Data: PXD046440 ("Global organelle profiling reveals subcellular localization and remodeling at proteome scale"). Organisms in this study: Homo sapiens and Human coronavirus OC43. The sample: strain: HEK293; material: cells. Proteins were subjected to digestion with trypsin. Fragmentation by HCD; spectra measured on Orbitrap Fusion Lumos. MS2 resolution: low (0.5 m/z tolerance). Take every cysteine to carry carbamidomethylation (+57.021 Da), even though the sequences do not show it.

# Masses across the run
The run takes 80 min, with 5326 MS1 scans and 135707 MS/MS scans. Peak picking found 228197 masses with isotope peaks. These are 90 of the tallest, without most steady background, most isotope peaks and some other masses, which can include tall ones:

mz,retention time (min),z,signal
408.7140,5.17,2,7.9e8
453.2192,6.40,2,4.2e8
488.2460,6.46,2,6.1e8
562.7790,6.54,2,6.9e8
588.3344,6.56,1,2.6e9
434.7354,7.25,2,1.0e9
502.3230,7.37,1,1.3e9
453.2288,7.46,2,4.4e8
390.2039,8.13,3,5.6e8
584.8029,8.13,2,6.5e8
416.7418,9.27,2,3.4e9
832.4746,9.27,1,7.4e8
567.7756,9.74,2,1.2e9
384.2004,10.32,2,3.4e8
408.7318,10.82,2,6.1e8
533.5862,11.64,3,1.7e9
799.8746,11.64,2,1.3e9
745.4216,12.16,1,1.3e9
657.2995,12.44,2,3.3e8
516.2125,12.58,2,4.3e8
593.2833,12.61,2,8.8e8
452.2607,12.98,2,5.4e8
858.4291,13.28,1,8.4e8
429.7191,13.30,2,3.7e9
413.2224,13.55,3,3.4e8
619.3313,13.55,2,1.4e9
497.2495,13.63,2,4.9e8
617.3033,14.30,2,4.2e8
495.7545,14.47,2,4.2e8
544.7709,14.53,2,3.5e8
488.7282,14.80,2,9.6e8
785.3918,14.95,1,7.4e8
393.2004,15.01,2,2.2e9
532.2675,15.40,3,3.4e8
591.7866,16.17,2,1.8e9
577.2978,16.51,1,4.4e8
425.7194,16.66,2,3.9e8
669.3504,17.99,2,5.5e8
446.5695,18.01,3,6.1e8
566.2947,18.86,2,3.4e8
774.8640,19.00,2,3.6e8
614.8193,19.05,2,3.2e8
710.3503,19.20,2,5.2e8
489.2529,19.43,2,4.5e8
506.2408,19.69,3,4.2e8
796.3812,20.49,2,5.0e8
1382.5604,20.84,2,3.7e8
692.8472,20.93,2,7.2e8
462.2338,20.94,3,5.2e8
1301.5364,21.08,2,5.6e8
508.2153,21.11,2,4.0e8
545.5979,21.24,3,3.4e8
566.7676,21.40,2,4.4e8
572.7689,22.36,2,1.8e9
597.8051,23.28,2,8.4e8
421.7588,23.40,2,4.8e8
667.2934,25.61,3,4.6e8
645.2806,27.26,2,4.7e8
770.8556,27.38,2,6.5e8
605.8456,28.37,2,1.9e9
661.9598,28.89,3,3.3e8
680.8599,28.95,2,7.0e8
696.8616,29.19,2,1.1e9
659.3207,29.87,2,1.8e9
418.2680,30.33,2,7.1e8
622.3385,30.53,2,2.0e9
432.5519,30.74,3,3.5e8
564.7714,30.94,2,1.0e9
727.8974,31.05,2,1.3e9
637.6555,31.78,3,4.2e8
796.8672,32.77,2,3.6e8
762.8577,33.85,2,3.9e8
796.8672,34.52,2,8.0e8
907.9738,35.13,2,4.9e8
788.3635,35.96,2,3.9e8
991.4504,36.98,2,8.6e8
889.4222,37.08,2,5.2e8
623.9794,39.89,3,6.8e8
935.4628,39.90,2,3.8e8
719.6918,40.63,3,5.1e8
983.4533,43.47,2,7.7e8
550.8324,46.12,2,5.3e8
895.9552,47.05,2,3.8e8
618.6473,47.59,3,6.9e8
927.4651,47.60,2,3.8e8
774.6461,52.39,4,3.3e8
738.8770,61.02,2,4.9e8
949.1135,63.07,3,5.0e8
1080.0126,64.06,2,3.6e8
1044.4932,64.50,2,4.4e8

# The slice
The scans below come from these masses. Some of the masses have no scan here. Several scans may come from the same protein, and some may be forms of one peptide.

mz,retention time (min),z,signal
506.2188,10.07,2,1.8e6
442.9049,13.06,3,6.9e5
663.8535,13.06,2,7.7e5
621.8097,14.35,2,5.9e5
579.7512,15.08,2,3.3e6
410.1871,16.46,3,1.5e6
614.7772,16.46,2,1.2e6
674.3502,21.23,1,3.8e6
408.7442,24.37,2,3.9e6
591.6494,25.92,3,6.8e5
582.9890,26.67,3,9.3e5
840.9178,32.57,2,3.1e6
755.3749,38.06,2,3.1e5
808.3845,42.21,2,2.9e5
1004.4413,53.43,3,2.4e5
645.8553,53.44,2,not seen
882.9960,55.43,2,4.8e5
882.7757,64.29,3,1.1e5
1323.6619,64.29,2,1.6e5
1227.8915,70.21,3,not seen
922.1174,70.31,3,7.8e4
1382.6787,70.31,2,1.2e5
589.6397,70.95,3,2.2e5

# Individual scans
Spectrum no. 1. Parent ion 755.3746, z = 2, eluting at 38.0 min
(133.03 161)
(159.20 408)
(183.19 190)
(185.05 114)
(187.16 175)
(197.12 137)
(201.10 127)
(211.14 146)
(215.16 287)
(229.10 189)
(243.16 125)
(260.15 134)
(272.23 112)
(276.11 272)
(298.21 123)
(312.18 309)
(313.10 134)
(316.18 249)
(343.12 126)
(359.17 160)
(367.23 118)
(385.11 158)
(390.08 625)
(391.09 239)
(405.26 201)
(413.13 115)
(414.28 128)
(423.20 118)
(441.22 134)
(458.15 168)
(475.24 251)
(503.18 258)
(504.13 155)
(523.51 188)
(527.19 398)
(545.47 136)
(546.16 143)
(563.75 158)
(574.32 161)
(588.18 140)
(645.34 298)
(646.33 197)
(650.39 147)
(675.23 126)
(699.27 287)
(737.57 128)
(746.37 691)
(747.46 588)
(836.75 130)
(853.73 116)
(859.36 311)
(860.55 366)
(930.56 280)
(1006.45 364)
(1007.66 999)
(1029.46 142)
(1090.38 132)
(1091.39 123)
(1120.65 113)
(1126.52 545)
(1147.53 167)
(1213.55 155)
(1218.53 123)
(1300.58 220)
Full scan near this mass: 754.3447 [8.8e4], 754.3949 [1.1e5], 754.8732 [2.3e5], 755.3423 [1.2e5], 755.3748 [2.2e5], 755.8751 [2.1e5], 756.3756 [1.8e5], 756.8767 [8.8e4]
Peptide matches: no confident match

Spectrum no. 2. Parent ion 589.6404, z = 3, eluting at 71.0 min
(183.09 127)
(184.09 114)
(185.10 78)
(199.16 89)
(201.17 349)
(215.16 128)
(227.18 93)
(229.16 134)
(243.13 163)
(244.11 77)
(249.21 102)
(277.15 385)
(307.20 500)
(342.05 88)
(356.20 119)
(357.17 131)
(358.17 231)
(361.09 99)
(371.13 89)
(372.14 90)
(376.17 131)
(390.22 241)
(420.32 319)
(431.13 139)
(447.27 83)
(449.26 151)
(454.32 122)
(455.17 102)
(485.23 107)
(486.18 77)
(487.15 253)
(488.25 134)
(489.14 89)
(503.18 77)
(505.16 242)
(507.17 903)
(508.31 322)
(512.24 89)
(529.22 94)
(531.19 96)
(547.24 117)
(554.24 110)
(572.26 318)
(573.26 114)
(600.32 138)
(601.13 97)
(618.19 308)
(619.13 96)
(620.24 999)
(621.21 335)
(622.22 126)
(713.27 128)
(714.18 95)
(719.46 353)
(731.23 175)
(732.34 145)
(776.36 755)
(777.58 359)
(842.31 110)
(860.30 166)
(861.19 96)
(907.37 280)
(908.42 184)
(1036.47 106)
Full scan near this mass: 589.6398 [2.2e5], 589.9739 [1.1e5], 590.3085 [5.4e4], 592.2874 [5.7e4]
Peptide matches:
- EVFELLEMGVLSLCK: 99%
From: Protein CMSS1 (CMSS1, Q9BQ75)
Ions assigned: 307.20 = y2+, 420.32 = y3+, 507.17 = y4+, 620.24 = y5+, 719.46 = y6+, 776.36 = y7+, 907.37 = y8+, 454.32 = y8++, 1036.47 = y9+, 229.16 = b2+, 376.17 = b3+, 505.16 = b4+, 618.19 = b5+, 860.30 = b7+, 431.13 = b7++, 713.27 = b6-H2O+, 842.31 = b7-H2O+, 201.17 = a2+, 487.15 = b4-H2O+ or b8-H2O++, 508.31 = y4+ 13C, 619.13 = b5+ 13C, 621.21 = y5+ 13C, 861.19 = b7+ 13C, 908.42 = y8+ 13C

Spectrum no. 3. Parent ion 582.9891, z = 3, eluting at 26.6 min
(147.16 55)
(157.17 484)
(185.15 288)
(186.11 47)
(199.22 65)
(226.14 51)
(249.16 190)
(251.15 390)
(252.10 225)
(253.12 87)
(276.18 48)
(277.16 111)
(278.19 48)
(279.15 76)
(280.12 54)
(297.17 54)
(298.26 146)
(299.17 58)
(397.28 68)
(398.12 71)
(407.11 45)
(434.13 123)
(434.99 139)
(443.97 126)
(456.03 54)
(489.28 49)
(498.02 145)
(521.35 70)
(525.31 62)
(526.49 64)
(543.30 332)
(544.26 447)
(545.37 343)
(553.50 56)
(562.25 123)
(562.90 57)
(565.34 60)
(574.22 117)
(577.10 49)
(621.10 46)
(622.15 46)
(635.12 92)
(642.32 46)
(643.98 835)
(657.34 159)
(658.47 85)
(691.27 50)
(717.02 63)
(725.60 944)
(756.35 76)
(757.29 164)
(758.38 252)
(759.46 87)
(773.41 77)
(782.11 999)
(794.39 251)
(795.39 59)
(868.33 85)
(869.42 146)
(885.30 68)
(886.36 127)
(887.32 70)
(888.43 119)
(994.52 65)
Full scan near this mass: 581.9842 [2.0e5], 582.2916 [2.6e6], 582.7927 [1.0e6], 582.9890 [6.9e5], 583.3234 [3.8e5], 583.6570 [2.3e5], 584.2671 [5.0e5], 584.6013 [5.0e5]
Peptide matches:
- ALLYYESIHGRPVTK: 99%
From: Protein FAM13A (FAM13A, O94988)
Ions assigned: 147.16 = y1+, 657.34 = y6+, 794.39 = y7+, 994.52 = y9+, 498.02 = y9++, 562.25 = y10++, 643.98 = y11++, 725.60 = y12++, 782.11 = y13++, 185.15 = b2+, 298.26 = b3+, 574.22 = b10++, 157.17 = a2+, 577.10 = p-H2O+++, 658.47 = y6+ 13C, 795.39 = y7+ 13C

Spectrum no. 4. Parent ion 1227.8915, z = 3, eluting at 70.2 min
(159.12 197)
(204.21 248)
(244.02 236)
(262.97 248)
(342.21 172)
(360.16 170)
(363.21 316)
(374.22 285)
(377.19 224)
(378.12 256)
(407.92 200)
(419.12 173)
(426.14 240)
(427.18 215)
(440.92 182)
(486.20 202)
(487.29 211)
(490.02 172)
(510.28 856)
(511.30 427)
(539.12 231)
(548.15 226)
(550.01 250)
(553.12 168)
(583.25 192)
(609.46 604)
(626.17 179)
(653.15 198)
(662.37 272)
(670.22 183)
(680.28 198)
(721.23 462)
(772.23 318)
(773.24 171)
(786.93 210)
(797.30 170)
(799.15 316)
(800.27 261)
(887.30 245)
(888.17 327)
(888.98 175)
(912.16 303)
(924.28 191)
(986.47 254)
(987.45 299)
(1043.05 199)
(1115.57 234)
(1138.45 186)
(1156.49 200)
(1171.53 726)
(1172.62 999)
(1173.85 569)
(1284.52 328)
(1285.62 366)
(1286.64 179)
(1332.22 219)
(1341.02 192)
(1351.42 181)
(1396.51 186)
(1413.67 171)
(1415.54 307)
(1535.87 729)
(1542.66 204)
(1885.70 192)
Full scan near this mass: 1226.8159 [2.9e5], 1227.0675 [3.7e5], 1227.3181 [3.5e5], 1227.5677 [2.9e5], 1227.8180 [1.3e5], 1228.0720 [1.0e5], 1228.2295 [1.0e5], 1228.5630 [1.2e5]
Peptide matches:
- DFYDEEINEGALVNTSDLNEELGQVDYVFTDK: 99%
From: Phospholipid-transporting ATPase IG (ATP11C, Q8NB49)
Ions assigned: 363.21 = y3+, 510.28 = y4+, 609.46 = y5+, 772.23 = y6+, 887.30 = y7+, 1171.53 = y10+, 1413.67 = y12+, 1542.66 = y13+, 262.97 = b2+, 426.14 = b3+, 670.22 = b5+, 799.15 = b6+, 912.16 = b7+, 1396.51 = b12+, 244.02 = y2-H2O+, 1138.45 = b9-NH3+, 986.47 = y8+ or y17++, 1284.52 = y11+ or b23++, 773.24 = y6+ 13C

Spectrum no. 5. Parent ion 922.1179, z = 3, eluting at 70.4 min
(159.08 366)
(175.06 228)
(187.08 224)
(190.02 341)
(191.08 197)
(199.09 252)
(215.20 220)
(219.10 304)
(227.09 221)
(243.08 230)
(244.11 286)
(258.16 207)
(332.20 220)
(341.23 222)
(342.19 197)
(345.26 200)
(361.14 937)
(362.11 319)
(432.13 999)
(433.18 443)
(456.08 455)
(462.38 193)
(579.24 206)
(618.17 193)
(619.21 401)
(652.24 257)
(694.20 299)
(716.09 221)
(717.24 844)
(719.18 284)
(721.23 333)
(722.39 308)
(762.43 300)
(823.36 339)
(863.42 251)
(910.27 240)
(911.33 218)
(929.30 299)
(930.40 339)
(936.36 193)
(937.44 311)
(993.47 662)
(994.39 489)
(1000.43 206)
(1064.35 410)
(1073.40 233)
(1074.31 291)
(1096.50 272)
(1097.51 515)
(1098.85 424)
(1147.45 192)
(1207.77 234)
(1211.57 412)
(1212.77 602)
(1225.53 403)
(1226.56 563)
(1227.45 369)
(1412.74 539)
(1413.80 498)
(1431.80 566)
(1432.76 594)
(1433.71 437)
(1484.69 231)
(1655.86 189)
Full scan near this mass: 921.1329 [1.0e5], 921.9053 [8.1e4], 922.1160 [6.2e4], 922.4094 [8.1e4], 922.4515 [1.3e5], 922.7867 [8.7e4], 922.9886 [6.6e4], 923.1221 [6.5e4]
Peptide matches:
- LQYDVYQYFLPENDLTEEMLLK: 90%
From: Transmembrane 7 superfamily member 3 (TM7SF3, Q9NS93)
Ions assigned: 187.08 = y3++, 762.43 = y6+, 863.42 = y7+, 1431.80 = y12+, 619.21 = b5+, 910.27 = b7+, 716.09 = b11++, 243.08 = y2-NH3+, 1655.86 = b13-H2O+, 1073.40 = b8+ or y17++, 1432.76 = y12+ 13C

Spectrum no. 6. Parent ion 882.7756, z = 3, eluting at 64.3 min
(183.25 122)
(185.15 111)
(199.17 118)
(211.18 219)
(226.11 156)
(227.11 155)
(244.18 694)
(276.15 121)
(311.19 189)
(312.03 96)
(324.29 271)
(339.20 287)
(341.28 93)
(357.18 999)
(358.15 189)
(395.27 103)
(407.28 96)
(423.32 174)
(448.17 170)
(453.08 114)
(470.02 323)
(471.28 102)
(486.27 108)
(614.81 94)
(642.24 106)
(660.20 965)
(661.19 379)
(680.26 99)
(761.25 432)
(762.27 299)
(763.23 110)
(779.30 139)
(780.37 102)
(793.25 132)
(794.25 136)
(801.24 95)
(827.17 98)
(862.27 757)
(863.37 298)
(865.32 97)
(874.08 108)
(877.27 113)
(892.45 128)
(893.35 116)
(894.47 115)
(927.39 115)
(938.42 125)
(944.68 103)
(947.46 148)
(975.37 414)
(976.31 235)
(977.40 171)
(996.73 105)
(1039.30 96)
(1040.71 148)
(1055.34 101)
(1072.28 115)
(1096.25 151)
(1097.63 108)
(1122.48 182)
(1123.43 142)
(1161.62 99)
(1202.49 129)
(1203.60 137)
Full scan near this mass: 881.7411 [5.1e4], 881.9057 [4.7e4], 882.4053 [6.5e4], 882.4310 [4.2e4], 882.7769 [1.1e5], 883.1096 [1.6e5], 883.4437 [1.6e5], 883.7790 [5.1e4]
Peptide matches:
- ENIIPLLVTSNSDQFLTTPDGDEK: 99%
From: Transmembrane anterior posterior transformation protein 1 homolog (TAPT1, Q6NXT6)
Ions assigned: 276.15 = y2+, 448.17 = y4+, 660.20 = y6+, 761.25 = y7+, 862.27 = y8+, 975.37 = y9+, 1122.48 = y10+, 927.39 = y17++, 1040.71 = y19++, 244.18 = b2+, 357.18 = b3+, 470.02 = b4+, 680.26 = b6+, 892.45 = b8+, 642.24 = y6-H2O+, 358.15 = b3+ 13C, 661.19 = y6+ 13C, 863.37 = y8+ 13C, 976.31 = y9+ 13C, 1123.43 = y10+ 13C

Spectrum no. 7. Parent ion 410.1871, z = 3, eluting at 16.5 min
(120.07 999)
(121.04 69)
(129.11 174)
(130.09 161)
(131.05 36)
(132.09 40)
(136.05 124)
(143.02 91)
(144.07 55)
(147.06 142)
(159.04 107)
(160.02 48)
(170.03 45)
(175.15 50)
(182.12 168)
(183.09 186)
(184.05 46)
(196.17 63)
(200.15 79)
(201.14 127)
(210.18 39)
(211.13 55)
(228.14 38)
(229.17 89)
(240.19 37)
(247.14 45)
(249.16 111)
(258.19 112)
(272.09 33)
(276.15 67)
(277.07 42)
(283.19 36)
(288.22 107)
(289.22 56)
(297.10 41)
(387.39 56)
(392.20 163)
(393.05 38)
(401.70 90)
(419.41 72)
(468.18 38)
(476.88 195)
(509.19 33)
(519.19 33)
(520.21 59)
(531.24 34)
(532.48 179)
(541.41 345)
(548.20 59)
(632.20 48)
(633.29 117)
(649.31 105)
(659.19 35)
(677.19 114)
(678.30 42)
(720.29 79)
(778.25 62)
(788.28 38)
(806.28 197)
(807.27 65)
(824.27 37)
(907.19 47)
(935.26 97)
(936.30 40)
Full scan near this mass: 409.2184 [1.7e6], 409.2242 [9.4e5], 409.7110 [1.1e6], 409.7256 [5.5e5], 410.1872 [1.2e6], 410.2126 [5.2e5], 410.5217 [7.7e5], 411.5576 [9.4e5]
Peptide matches:
- FEDRFEEEK: 98%
From: Protein FAM13A (FAM13A, O94988)
Ions assigned: 147.06 = y1+, 276.15 = y2+, 419.41 = y6++, 476.88 = y7++, 541.41 = y8++, 392.20 = b3+, 548.20 = b4+, 824.27 = b6+, 129.11 = y1-H2O+, 258.19 = y2-H2O+, 806.28 = b6-H2O+, 249.16 = a2+, 120.07 = imm(F), 393.05 = b3+ 13C, 807.27 = b6-H2O+ 13C

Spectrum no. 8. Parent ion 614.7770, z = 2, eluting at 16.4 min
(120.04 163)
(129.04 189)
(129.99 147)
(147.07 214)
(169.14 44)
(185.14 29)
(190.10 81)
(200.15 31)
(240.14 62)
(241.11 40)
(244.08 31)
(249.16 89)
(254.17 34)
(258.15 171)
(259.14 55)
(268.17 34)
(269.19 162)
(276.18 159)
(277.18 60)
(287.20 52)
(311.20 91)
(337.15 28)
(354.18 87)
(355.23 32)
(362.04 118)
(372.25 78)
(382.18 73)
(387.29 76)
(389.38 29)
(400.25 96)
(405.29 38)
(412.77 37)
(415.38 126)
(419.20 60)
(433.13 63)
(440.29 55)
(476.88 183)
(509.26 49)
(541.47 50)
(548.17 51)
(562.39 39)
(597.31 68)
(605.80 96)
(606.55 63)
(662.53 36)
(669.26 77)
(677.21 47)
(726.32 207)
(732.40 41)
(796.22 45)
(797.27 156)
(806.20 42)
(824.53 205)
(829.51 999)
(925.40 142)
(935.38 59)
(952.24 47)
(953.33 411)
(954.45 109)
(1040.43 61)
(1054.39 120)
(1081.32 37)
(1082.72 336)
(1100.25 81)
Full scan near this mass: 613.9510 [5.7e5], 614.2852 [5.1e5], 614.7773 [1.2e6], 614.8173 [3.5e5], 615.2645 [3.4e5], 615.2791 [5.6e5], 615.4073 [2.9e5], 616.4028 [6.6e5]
Same neutral mass as scan 7, in a different charge state and at about the same time. Shared peaks include scan 7's b4+, b6+, y1+, y2+, y6++ and y7++.
Peptide matches:
- FEDRFEEEK: 99%
From: Protein FAM13A (FAM13A, O94988)
Ions assigned: 147.07 = y1+, 276.18 = y2+, 405.29 = y3+, 419.20 = y6++, 476.88 = y7++, 548.17 = b4+, 824.53 = b6+, 953.33 = b7+, 1082.72 = b8+, 129.04 = y1-H2O+, 258.15 = y2-H2O+, 387.29 = y3-H2O+, 677.21 = b5-H2O+, 249.16 = a2+, 925.40 = a7+, 1054.39 = a8+, 605.80 = p-H2O++, 954.45 = b7+ 13C

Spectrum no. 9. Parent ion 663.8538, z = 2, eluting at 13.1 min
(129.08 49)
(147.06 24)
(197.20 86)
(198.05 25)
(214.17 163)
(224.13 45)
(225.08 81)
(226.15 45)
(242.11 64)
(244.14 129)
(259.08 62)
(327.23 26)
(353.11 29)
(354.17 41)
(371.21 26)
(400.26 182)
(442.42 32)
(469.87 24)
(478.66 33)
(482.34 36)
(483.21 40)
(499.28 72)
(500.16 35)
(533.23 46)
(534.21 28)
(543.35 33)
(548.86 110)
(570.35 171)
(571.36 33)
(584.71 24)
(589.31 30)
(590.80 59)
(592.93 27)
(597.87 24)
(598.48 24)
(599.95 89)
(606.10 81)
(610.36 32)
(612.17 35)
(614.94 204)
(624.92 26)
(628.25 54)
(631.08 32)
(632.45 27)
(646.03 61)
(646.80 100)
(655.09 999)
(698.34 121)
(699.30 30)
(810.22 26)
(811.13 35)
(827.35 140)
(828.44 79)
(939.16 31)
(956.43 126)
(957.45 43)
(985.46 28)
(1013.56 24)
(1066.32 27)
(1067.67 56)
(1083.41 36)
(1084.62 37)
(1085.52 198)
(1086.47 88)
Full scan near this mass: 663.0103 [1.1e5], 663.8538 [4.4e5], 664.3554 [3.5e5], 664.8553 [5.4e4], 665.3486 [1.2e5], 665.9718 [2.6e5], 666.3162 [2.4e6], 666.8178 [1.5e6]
Peptide matches:
- QLEEEQAVRPK: 99%
From: G2/mitotic-specific cyclin-B1 (CCNB1, P14635)
Ions assigned: 147.06 = y1+, 244.14 = y2+, 400.26 = y3+, 499.28 = y4+, 570.35 = y5+, 698.34 = y6+, 827.35 = y7+, 956.43 = y8+, 1085.52 = y9+, 543.35 = y9++, 599.95 = y10++, 242.11 = b2+, 371.21 = b3+, 500.16 = b4+, 1083.41 = b9+, 129.08 = y1-H2O+, 224.13 = b2-H2O+, 225.08 = b2-NH3+, 353.11 = b3-H2O+, 354.17 = b3-NH3+, 483.21 = b4-NH3+, 612.17 = b5-NH3+, 214.17 = a2+, 655.09 = p-H2O++, 571.36 = y5+ 13C, 699.30 = y6+ 13C, 957.45 = y8+ 13C, 1086.47 = y9+ 13C

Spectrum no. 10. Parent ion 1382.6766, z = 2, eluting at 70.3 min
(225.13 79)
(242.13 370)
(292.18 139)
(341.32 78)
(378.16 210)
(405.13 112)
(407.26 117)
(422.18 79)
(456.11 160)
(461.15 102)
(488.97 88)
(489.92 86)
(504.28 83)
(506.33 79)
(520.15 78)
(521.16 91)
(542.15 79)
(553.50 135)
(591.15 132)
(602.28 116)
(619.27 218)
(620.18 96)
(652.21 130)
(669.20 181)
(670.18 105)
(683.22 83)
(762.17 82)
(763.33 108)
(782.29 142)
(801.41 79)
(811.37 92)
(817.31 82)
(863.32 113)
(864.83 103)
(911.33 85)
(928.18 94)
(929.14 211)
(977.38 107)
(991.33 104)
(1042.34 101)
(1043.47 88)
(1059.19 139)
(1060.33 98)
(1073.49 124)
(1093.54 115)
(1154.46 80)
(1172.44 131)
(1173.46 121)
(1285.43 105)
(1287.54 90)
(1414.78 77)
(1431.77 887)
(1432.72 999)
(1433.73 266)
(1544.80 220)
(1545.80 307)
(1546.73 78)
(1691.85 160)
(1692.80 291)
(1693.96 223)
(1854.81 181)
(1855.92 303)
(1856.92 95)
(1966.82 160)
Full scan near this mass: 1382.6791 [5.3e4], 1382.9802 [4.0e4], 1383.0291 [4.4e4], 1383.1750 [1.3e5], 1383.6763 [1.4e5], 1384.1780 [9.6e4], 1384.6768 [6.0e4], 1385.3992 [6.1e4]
The same neutral mass as scan 5, in a different charge state and at about the same time. The peaks in common include scan 5's b5+, y7+ and y12+.
Peptide matches:
- LQYDVYQYFLPENDLTEEMLLK: 99%
From: Transmembrane 7 superfamily member 3 (TM7SF3, Q9NS93)
Ions assigned: 504.28 = y4+, 863.32 = y7+, 1431.77 = y12+, 1544.80 = y13+, 1691.85 = y14+, 1854.81 = y15+, 928.18 = y15++, 242.13 = b2+, 405.13 = b3+, 520.15 = b4+, 619.27 = b5+, 782.29 = b6+, 1073.49 = b8+, 1414.78 = y12-NH3+, 225.13 = b2-NH3+, 602.28 = b5-NH3+, 620.18 = b5+ 13C

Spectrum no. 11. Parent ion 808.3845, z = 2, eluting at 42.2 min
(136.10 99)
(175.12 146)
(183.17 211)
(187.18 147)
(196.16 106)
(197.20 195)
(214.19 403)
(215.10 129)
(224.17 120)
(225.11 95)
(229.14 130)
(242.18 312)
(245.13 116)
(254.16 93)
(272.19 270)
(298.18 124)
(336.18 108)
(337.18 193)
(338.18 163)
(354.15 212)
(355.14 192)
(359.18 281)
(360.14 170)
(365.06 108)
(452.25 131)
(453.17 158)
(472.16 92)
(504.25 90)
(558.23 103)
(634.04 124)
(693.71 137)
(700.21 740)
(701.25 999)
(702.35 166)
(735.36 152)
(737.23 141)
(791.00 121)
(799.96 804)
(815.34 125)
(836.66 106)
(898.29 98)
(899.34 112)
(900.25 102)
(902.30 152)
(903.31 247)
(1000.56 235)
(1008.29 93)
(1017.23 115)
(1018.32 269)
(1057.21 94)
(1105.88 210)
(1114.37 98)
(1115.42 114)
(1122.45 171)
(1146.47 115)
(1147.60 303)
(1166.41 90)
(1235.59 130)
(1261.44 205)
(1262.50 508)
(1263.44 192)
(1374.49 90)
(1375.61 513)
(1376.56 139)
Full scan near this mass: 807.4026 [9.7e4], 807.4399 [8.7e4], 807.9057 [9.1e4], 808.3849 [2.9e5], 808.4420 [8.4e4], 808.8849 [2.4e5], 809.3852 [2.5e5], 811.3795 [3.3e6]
Peptide matches:
- QLLDEDSDPMLSPR: 99%
From: Protein FAM13A (FAM13A, O94988)
Ions assigned: 175.12 = y1+, 272.19 = y2+, 359.18 = y3+, 472.16 = y4+, 700.21 = y6+, 815.34 = y7+, 902.30 = y8+, 1017.23 = y9+, 1146.47 = y10+, 1261.44 = y11+, 1374.49 = y12+, 242.18 = b2+, 254.16 = y2-H2O+, 224.17 = b2-H2O+, 337.18 = b3-H2O+, 452.25 = b4-H2O+, 453.17 = b4-NH3+, 898.29 = b8-H2O+, 899.34 = b8-NH3+, 214.19 = a2+

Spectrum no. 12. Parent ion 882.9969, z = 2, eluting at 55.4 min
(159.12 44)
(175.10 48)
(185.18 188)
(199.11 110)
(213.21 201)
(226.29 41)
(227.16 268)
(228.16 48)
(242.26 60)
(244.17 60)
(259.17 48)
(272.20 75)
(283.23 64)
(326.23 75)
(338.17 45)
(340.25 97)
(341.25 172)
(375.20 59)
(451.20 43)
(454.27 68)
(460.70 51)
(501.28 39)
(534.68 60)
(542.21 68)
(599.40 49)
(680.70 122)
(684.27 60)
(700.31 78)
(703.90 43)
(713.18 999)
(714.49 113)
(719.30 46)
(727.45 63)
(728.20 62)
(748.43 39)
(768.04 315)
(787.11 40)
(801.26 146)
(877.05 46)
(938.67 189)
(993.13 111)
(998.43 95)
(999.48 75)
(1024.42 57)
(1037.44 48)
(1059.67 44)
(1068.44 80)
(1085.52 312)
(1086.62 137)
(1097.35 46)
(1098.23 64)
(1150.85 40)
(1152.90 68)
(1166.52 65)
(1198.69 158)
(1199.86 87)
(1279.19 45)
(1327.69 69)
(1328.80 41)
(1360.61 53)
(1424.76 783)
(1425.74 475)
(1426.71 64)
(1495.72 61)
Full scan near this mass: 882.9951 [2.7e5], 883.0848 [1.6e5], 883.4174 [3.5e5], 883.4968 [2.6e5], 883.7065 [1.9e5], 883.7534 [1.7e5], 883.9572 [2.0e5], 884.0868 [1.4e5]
Peptide matches:
- VLQPELSDGIPQLSLR: 99%
From: Protein FAM13A (FAM13A, O94988)
Ions assigned: 175.10 = y1+, 375.20 = y3+, 998.43 = y9+, 1085.52 = y10+, 1198.69 = y11+, 1327.69 = y12+, 1424.76 = y13+, 213.21 = b2+, 341.25 = b3+, 599.40 = y5-NH3+, 1068.44 = y10-NH3+, 768.04 = y14-H2O++, 185.18 = a2+, 713.18 = y13++ or y6+, 999.48 = y9+ 13C, 1086.62 = y10+ 13C, 1199.86 = y11+ 13C, 1328.80 = y12+ 13C, 1425.74 = y13+ 13C

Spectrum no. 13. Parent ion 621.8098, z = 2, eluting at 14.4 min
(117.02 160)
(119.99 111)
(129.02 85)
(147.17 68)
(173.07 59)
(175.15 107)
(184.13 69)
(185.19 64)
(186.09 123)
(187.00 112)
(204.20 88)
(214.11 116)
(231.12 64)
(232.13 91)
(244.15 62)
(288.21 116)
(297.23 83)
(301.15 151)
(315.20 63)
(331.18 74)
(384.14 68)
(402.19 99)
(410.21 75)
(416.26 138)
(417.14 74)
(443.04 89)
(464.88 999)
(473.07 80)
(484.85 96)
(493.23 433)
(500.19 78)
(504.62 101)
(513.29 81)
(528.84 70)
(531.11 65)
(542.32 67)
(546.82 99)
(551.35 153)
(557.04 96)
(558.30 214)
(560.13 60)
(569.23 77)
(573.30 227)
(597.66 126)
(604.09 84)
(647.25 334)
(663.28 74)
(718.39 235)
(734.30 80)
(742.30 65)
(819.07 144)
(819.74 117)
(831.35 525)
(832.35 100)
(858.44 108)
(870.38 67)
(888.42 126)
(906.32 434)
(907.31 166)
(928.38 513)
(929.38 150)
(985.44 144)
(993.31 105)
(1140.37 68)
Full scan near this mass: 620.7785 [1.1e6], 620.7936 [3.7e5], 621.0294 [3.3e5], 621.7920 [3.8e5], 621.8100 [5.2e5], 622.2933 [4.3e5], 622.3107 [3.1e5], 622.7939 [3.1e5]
Peptide matches:
- LSNPPATCTPGK: 99%
From: Transmembrane anterior posterior transformation protein 1 homolog (TAPT1, Q6NXT6)
Ions assigned: 147.17 = y1+, 204.20 = y2+, 301.15 = y3+, 402.19 = y4+, 734.30 = y7+, 831.35 = y8+, 416.26 = y8++, 928.38 = y9+, 464.88 = y9++, 315.20 = b3+, 129.02 = y1-H2O+, 186.09 = y2-H2O+, 184.13 = b2-NH3+, 297.23 = b3-H2O+, 173.07 = a2+, 832.35 = y8+ 13C, 929.38 = y9+ 13C

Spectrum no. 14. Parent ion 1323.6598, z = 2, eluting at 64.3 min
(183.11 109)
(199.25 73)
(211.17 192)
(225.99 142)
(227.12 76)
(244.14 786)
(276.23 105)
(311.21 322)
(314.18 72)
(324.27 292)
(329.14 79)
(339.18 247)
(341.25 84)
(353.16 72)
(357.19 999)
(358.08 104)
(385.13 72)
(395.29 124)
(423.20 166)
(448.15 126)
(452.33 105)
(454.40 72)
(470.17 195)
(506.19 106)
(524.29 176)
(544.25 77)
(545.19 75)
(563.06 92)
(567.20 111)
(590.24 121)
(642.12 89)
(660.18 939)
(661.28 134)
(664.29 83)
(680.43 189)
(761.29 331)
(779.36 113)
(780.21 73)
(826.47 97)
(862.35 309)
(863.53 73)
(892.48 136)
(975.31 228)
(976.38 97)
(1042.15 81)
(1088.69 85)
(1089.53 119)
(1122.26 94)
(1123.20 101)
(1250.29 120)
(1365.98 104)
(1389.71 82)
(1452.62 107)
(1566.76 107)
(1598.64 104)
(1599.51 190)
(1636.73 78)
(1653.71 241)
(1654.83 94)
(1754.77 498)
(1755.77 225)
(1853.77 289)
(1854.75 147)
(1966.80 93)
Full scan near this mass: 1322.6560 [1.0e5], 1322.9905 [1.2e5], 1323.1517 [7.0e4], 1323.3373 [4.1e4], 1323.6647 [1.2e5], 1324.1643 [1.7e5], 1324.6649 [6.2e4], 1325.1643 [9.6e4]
The same neutral mass as scan 6, at another charge and at about the same time. Recurring here: that scan's b6+, b8+, y2+, y4+, y6+, y7+, y8+ and y9+.
Peptide matches:
- ENIIPLLVTSNSDQFLTTPDGDEK: 99%
From: Transmembrane anterior posterior transformation protein 1 homolog (TAPT1, Q6NXT6)
Ions assigned: 276.23 = y2+, 448.15 = y4+, 563.06 = y5+, 660.18 = y6+, 761.29 = y7+, 862.35 = y8+, 975.31 = y9+, 1452.62 = y13+, 1566.76 = y14+, 1653.71 = y15+, 1754.77 = y16+, 1853.77 = y17+, 1966.80 = y18+, 244.14 = b2+, 357.19 = b3+, 470.17 = b4+, 567.20 = b5+, 680.43 = b6+, 892.48 = b8+, 1636.73 = y15-NH3+, 1250.29 = y23-H2O++, 225.99 = b2-H2O+, 339.18 = b3-H2O+, 452.33 = b4-H2O+, 329.14 = a3+, 358.08 = b3+ 13C, 661.28 = y6+ 13C, 863.53 = y8+ 13C, 976.38 = y9+ 13C, 1755.77 = y16+ 13C, 1854.75 = y17+ 13C

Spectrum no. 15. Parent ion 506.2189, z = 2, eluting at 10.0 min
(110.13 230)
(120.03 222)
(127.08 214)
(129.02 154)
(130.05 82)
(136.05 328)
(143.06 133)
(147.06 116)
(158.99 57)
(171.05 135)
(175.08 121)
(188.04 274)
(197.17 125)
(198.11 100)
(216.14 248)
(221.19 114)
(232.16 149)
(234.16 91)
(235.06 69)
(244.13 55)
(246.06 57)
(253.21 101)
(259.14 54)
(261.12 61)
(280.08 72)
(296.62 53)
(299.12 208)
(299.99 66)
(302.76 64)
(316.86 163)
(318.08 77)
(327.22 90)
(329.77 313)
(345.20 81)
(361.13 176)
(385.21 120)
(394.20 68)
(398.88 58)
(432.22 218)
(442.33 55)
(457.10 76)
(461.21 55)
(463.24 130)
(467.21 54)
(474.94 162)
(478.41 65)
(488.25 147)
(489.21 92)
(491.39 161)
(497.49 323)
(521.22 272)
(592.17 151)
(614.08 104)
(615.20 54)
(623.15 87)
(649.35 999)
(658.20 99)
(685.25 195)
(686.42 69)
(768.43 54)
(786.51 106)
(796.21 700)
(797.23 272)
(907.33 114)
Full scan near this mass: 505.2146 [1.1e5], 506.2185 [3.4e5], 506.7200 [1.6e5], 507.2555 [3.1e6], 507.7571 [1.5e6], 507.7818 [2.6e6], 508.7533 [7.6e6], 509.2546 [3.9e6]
Peptide matches:
- NTFGCAGER: 99%
From: Protein FAM13A (FAM13A, O94988)
Ions assigned: 175.08 = y1+, 361.13 = y3+, 432.22 = y4+, 592.17 = y5+, 296.62 = y5++, 649.35 = y6+, 796.21 = y7+, 398.88 = y7++, 216.14 = b2+, 345.20 = b3-H2O+, 188.04 = a2+, 497.49 = p-H2O++, 120.03 = imm(F), 797.23 = y7+ 13C

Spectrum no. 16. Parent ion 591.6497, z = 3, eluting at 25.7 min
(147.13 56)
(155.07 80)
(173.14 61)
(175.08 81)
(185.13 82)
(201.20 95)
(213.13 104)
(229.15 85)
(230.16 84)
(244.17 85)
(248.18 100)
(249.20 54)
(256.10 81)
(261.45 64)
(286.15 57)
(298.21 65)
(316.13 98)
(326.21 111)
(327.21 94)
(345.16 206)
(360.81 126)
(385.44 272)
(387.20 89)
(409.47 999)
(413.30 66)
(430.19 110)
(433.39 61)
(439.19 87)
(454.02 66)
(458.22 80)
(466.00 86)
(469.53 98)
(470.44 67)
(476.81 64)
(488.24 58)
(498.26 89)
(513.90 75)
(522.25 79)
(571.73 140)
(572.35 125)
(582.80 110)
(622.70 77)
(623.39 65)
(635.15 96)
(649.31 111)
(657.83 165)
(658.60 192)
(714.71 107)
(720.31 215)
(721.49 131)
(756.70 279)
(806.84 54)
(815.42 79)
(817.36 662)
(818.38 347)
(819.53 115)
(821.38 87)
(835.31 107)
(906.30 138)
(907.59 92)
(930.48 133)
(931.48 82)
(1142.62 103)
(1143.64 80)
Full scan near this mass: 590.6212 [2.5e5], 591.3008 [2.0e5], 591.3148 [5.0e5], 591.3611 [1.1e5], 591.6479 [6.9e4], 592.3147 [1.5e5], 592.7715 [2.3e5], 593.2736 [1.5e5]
Peptide matches: none found

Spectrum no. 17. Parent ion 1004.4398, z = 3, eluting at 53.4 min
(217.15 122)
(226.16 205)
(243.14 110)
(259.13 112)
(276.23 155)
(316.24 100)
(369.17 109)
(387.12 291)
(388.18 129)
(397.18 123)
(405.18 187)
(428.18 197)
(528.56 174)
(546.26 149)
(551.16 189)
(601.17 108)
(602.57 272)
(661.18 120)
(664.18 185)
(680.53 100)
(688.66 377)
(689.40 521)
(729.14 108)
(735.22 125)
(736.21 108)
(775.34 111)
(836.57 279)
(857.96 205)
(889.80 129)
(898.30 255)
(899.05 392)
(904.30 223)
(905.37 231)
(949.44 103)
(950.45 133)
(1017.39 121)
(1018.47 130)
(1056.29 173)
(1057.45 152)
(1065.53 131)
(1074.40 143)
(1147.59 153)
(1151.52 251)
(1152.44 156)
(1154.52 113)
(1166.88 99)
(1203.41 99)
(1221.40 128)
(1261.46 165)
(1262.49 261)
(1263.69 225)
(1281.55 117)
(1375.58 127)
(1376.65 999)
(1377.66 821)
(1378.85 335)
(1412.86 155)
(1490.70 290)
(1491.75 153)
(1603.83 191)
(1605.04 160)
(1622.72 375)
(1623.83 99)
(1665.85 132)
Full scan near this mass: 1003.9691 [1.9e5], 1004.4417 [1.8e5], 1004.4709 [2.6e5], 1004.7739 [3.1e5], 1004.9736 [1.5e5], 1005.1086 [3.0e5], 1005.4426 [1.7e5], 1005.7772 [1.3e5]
Peptide matches:
- NQDAGDQEESFVSEVPQSDLTALCDEK: 99%
From: Protein FAM13A (FAM13A, O94988)
Ions assigned: 551.16 = y4+, 664.18 = y5+, 735.22 = y6+, 836.57 = y7+, 949.44 = y8+, 1151.52 = y10+, 1376.65 = y12+, 688.66 = y12++, 243.14 = b2+, 601.17 = b6+, 729.14 = b7+, 1074.40 = b10+, 1221.40 = b11+, 259.13 = y2-NH3+, 1261.46 = y11-H2O+, 1262.49 = y11-NH3+, 1056.29 = b10-H2O+, 1203.41 = b11-H2O+, 276.23 = y2+ or y4++, 1152.44 = y10+ 13C, 1377.66 = y12+ 13C

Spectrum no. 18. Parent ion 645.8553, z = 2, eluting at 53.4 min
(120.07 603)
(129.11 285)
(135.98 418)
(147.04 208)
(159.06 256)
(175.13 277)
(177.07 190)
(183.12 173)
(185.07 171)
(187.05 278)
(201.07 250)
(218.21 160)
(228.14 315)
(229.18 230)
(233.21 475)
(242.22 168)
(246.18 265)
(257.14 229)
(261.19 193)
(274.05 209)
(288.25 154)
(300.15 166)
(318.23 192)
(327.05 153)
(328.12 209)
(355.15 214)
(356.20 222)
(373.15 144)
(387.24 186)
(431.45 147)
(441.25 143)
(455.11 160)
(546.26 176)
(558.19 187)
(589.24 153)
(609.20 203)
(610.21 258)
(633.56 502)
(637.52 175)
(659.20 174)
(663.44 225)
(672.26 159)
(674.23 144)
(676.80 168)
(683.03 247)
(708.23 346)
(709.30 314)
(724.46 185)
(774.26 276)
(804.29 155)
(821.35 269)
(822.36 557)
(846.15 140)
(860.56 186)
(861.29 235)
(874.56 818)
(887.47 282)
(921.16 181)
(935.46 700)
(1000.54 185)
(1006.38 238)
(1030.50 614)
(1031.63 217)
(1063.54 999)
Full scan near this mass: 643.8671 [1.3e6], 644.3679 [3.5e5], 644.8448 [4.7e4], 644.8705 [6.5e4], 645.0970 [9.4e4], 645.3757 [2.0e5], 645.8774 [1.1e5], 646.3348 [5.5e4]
Peptide matches:
- LFGVSLQELER: 99%
From: Protein FAM13A (FAM13A, O94988)
Ions assigned: 175.13 = y1+, 546.26 = y4+, 674.23 = y5+, 874.56 = y7+, 1030.50 = y9+, 261.19 = b2+, 318.23 = b3+, 300.15 = b3-H2O+, 233.21 = a2+, 120.07 = imm(F), 1031.63 = y9+ 13C

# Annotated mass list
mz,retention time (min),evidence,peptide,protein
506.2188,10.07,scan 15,NTFGCAGER,FAM13A
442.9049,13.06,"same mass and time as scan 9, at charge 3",QLEEEQAVRPK,CCNB1
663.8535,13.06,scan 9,QLEEEQAVRPK,CCNB1
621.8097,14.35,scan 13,LSNPPATCTPGK,TAPT1
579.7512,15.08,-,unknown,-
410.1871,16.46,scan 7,FEDRFEEEK,FAM13A
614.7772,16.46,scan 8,FEDRFEEEK,FAM13A
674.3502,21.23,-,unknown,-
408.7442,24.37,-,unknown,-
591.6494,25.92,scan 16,unknown,-
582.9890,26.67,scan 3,ALLYYESIHGRPVTK,FAM13A
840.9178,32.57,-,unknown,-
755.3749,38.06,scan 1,unknown,-
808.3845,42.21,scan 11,QLLDEDSDPMLSPR,FAM13A
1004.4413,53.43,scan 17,NQDAGDQEESFVSEVPQSDLTALCDEK,FAM13A
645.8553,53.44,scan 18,LFGVSLQELER,FAM13A
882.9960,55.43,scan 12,VLQPELSDGIPQLSLR,FAM13A
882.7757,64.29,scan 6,ENIIPLLVTSNSDQFLTTPDGDEK,TAPT1
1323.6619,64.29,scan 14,ENIIPLLVTSNSDQFLTTPDGDEK,TAPT1
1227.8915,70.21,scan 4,DFYDEEINEGALVNTSDLNEELGQVDYVFTDK,ATP11C
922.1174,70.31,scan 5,LQYDVYQYFLPENDLTEEMLLK,TM7SF3
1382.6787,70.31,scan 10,LQYDVYQYFLPENDLTEEMLLK,TM7SF3
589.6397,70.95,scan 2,EVFELLEMGVLSLCK,CMSS1

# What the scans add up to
- Scans 3, 7, 8, 11, 12, 15, 17 and 18: 7 peptides of Protein FAM13A (FAM13A, O94988). These scans cover residues 40-50, 296-311, 455-463, 546-572, 606-619, 682-690 and 811-825 of its 1023 residues.
- Scans 6, 13 and 14: 2 peptides of Transmembrane anterior posterior transformation protein 1 homolog (TAPT1, Q6NXT6). These scans cover residues 467-478 and 512-535 of its 567 residues.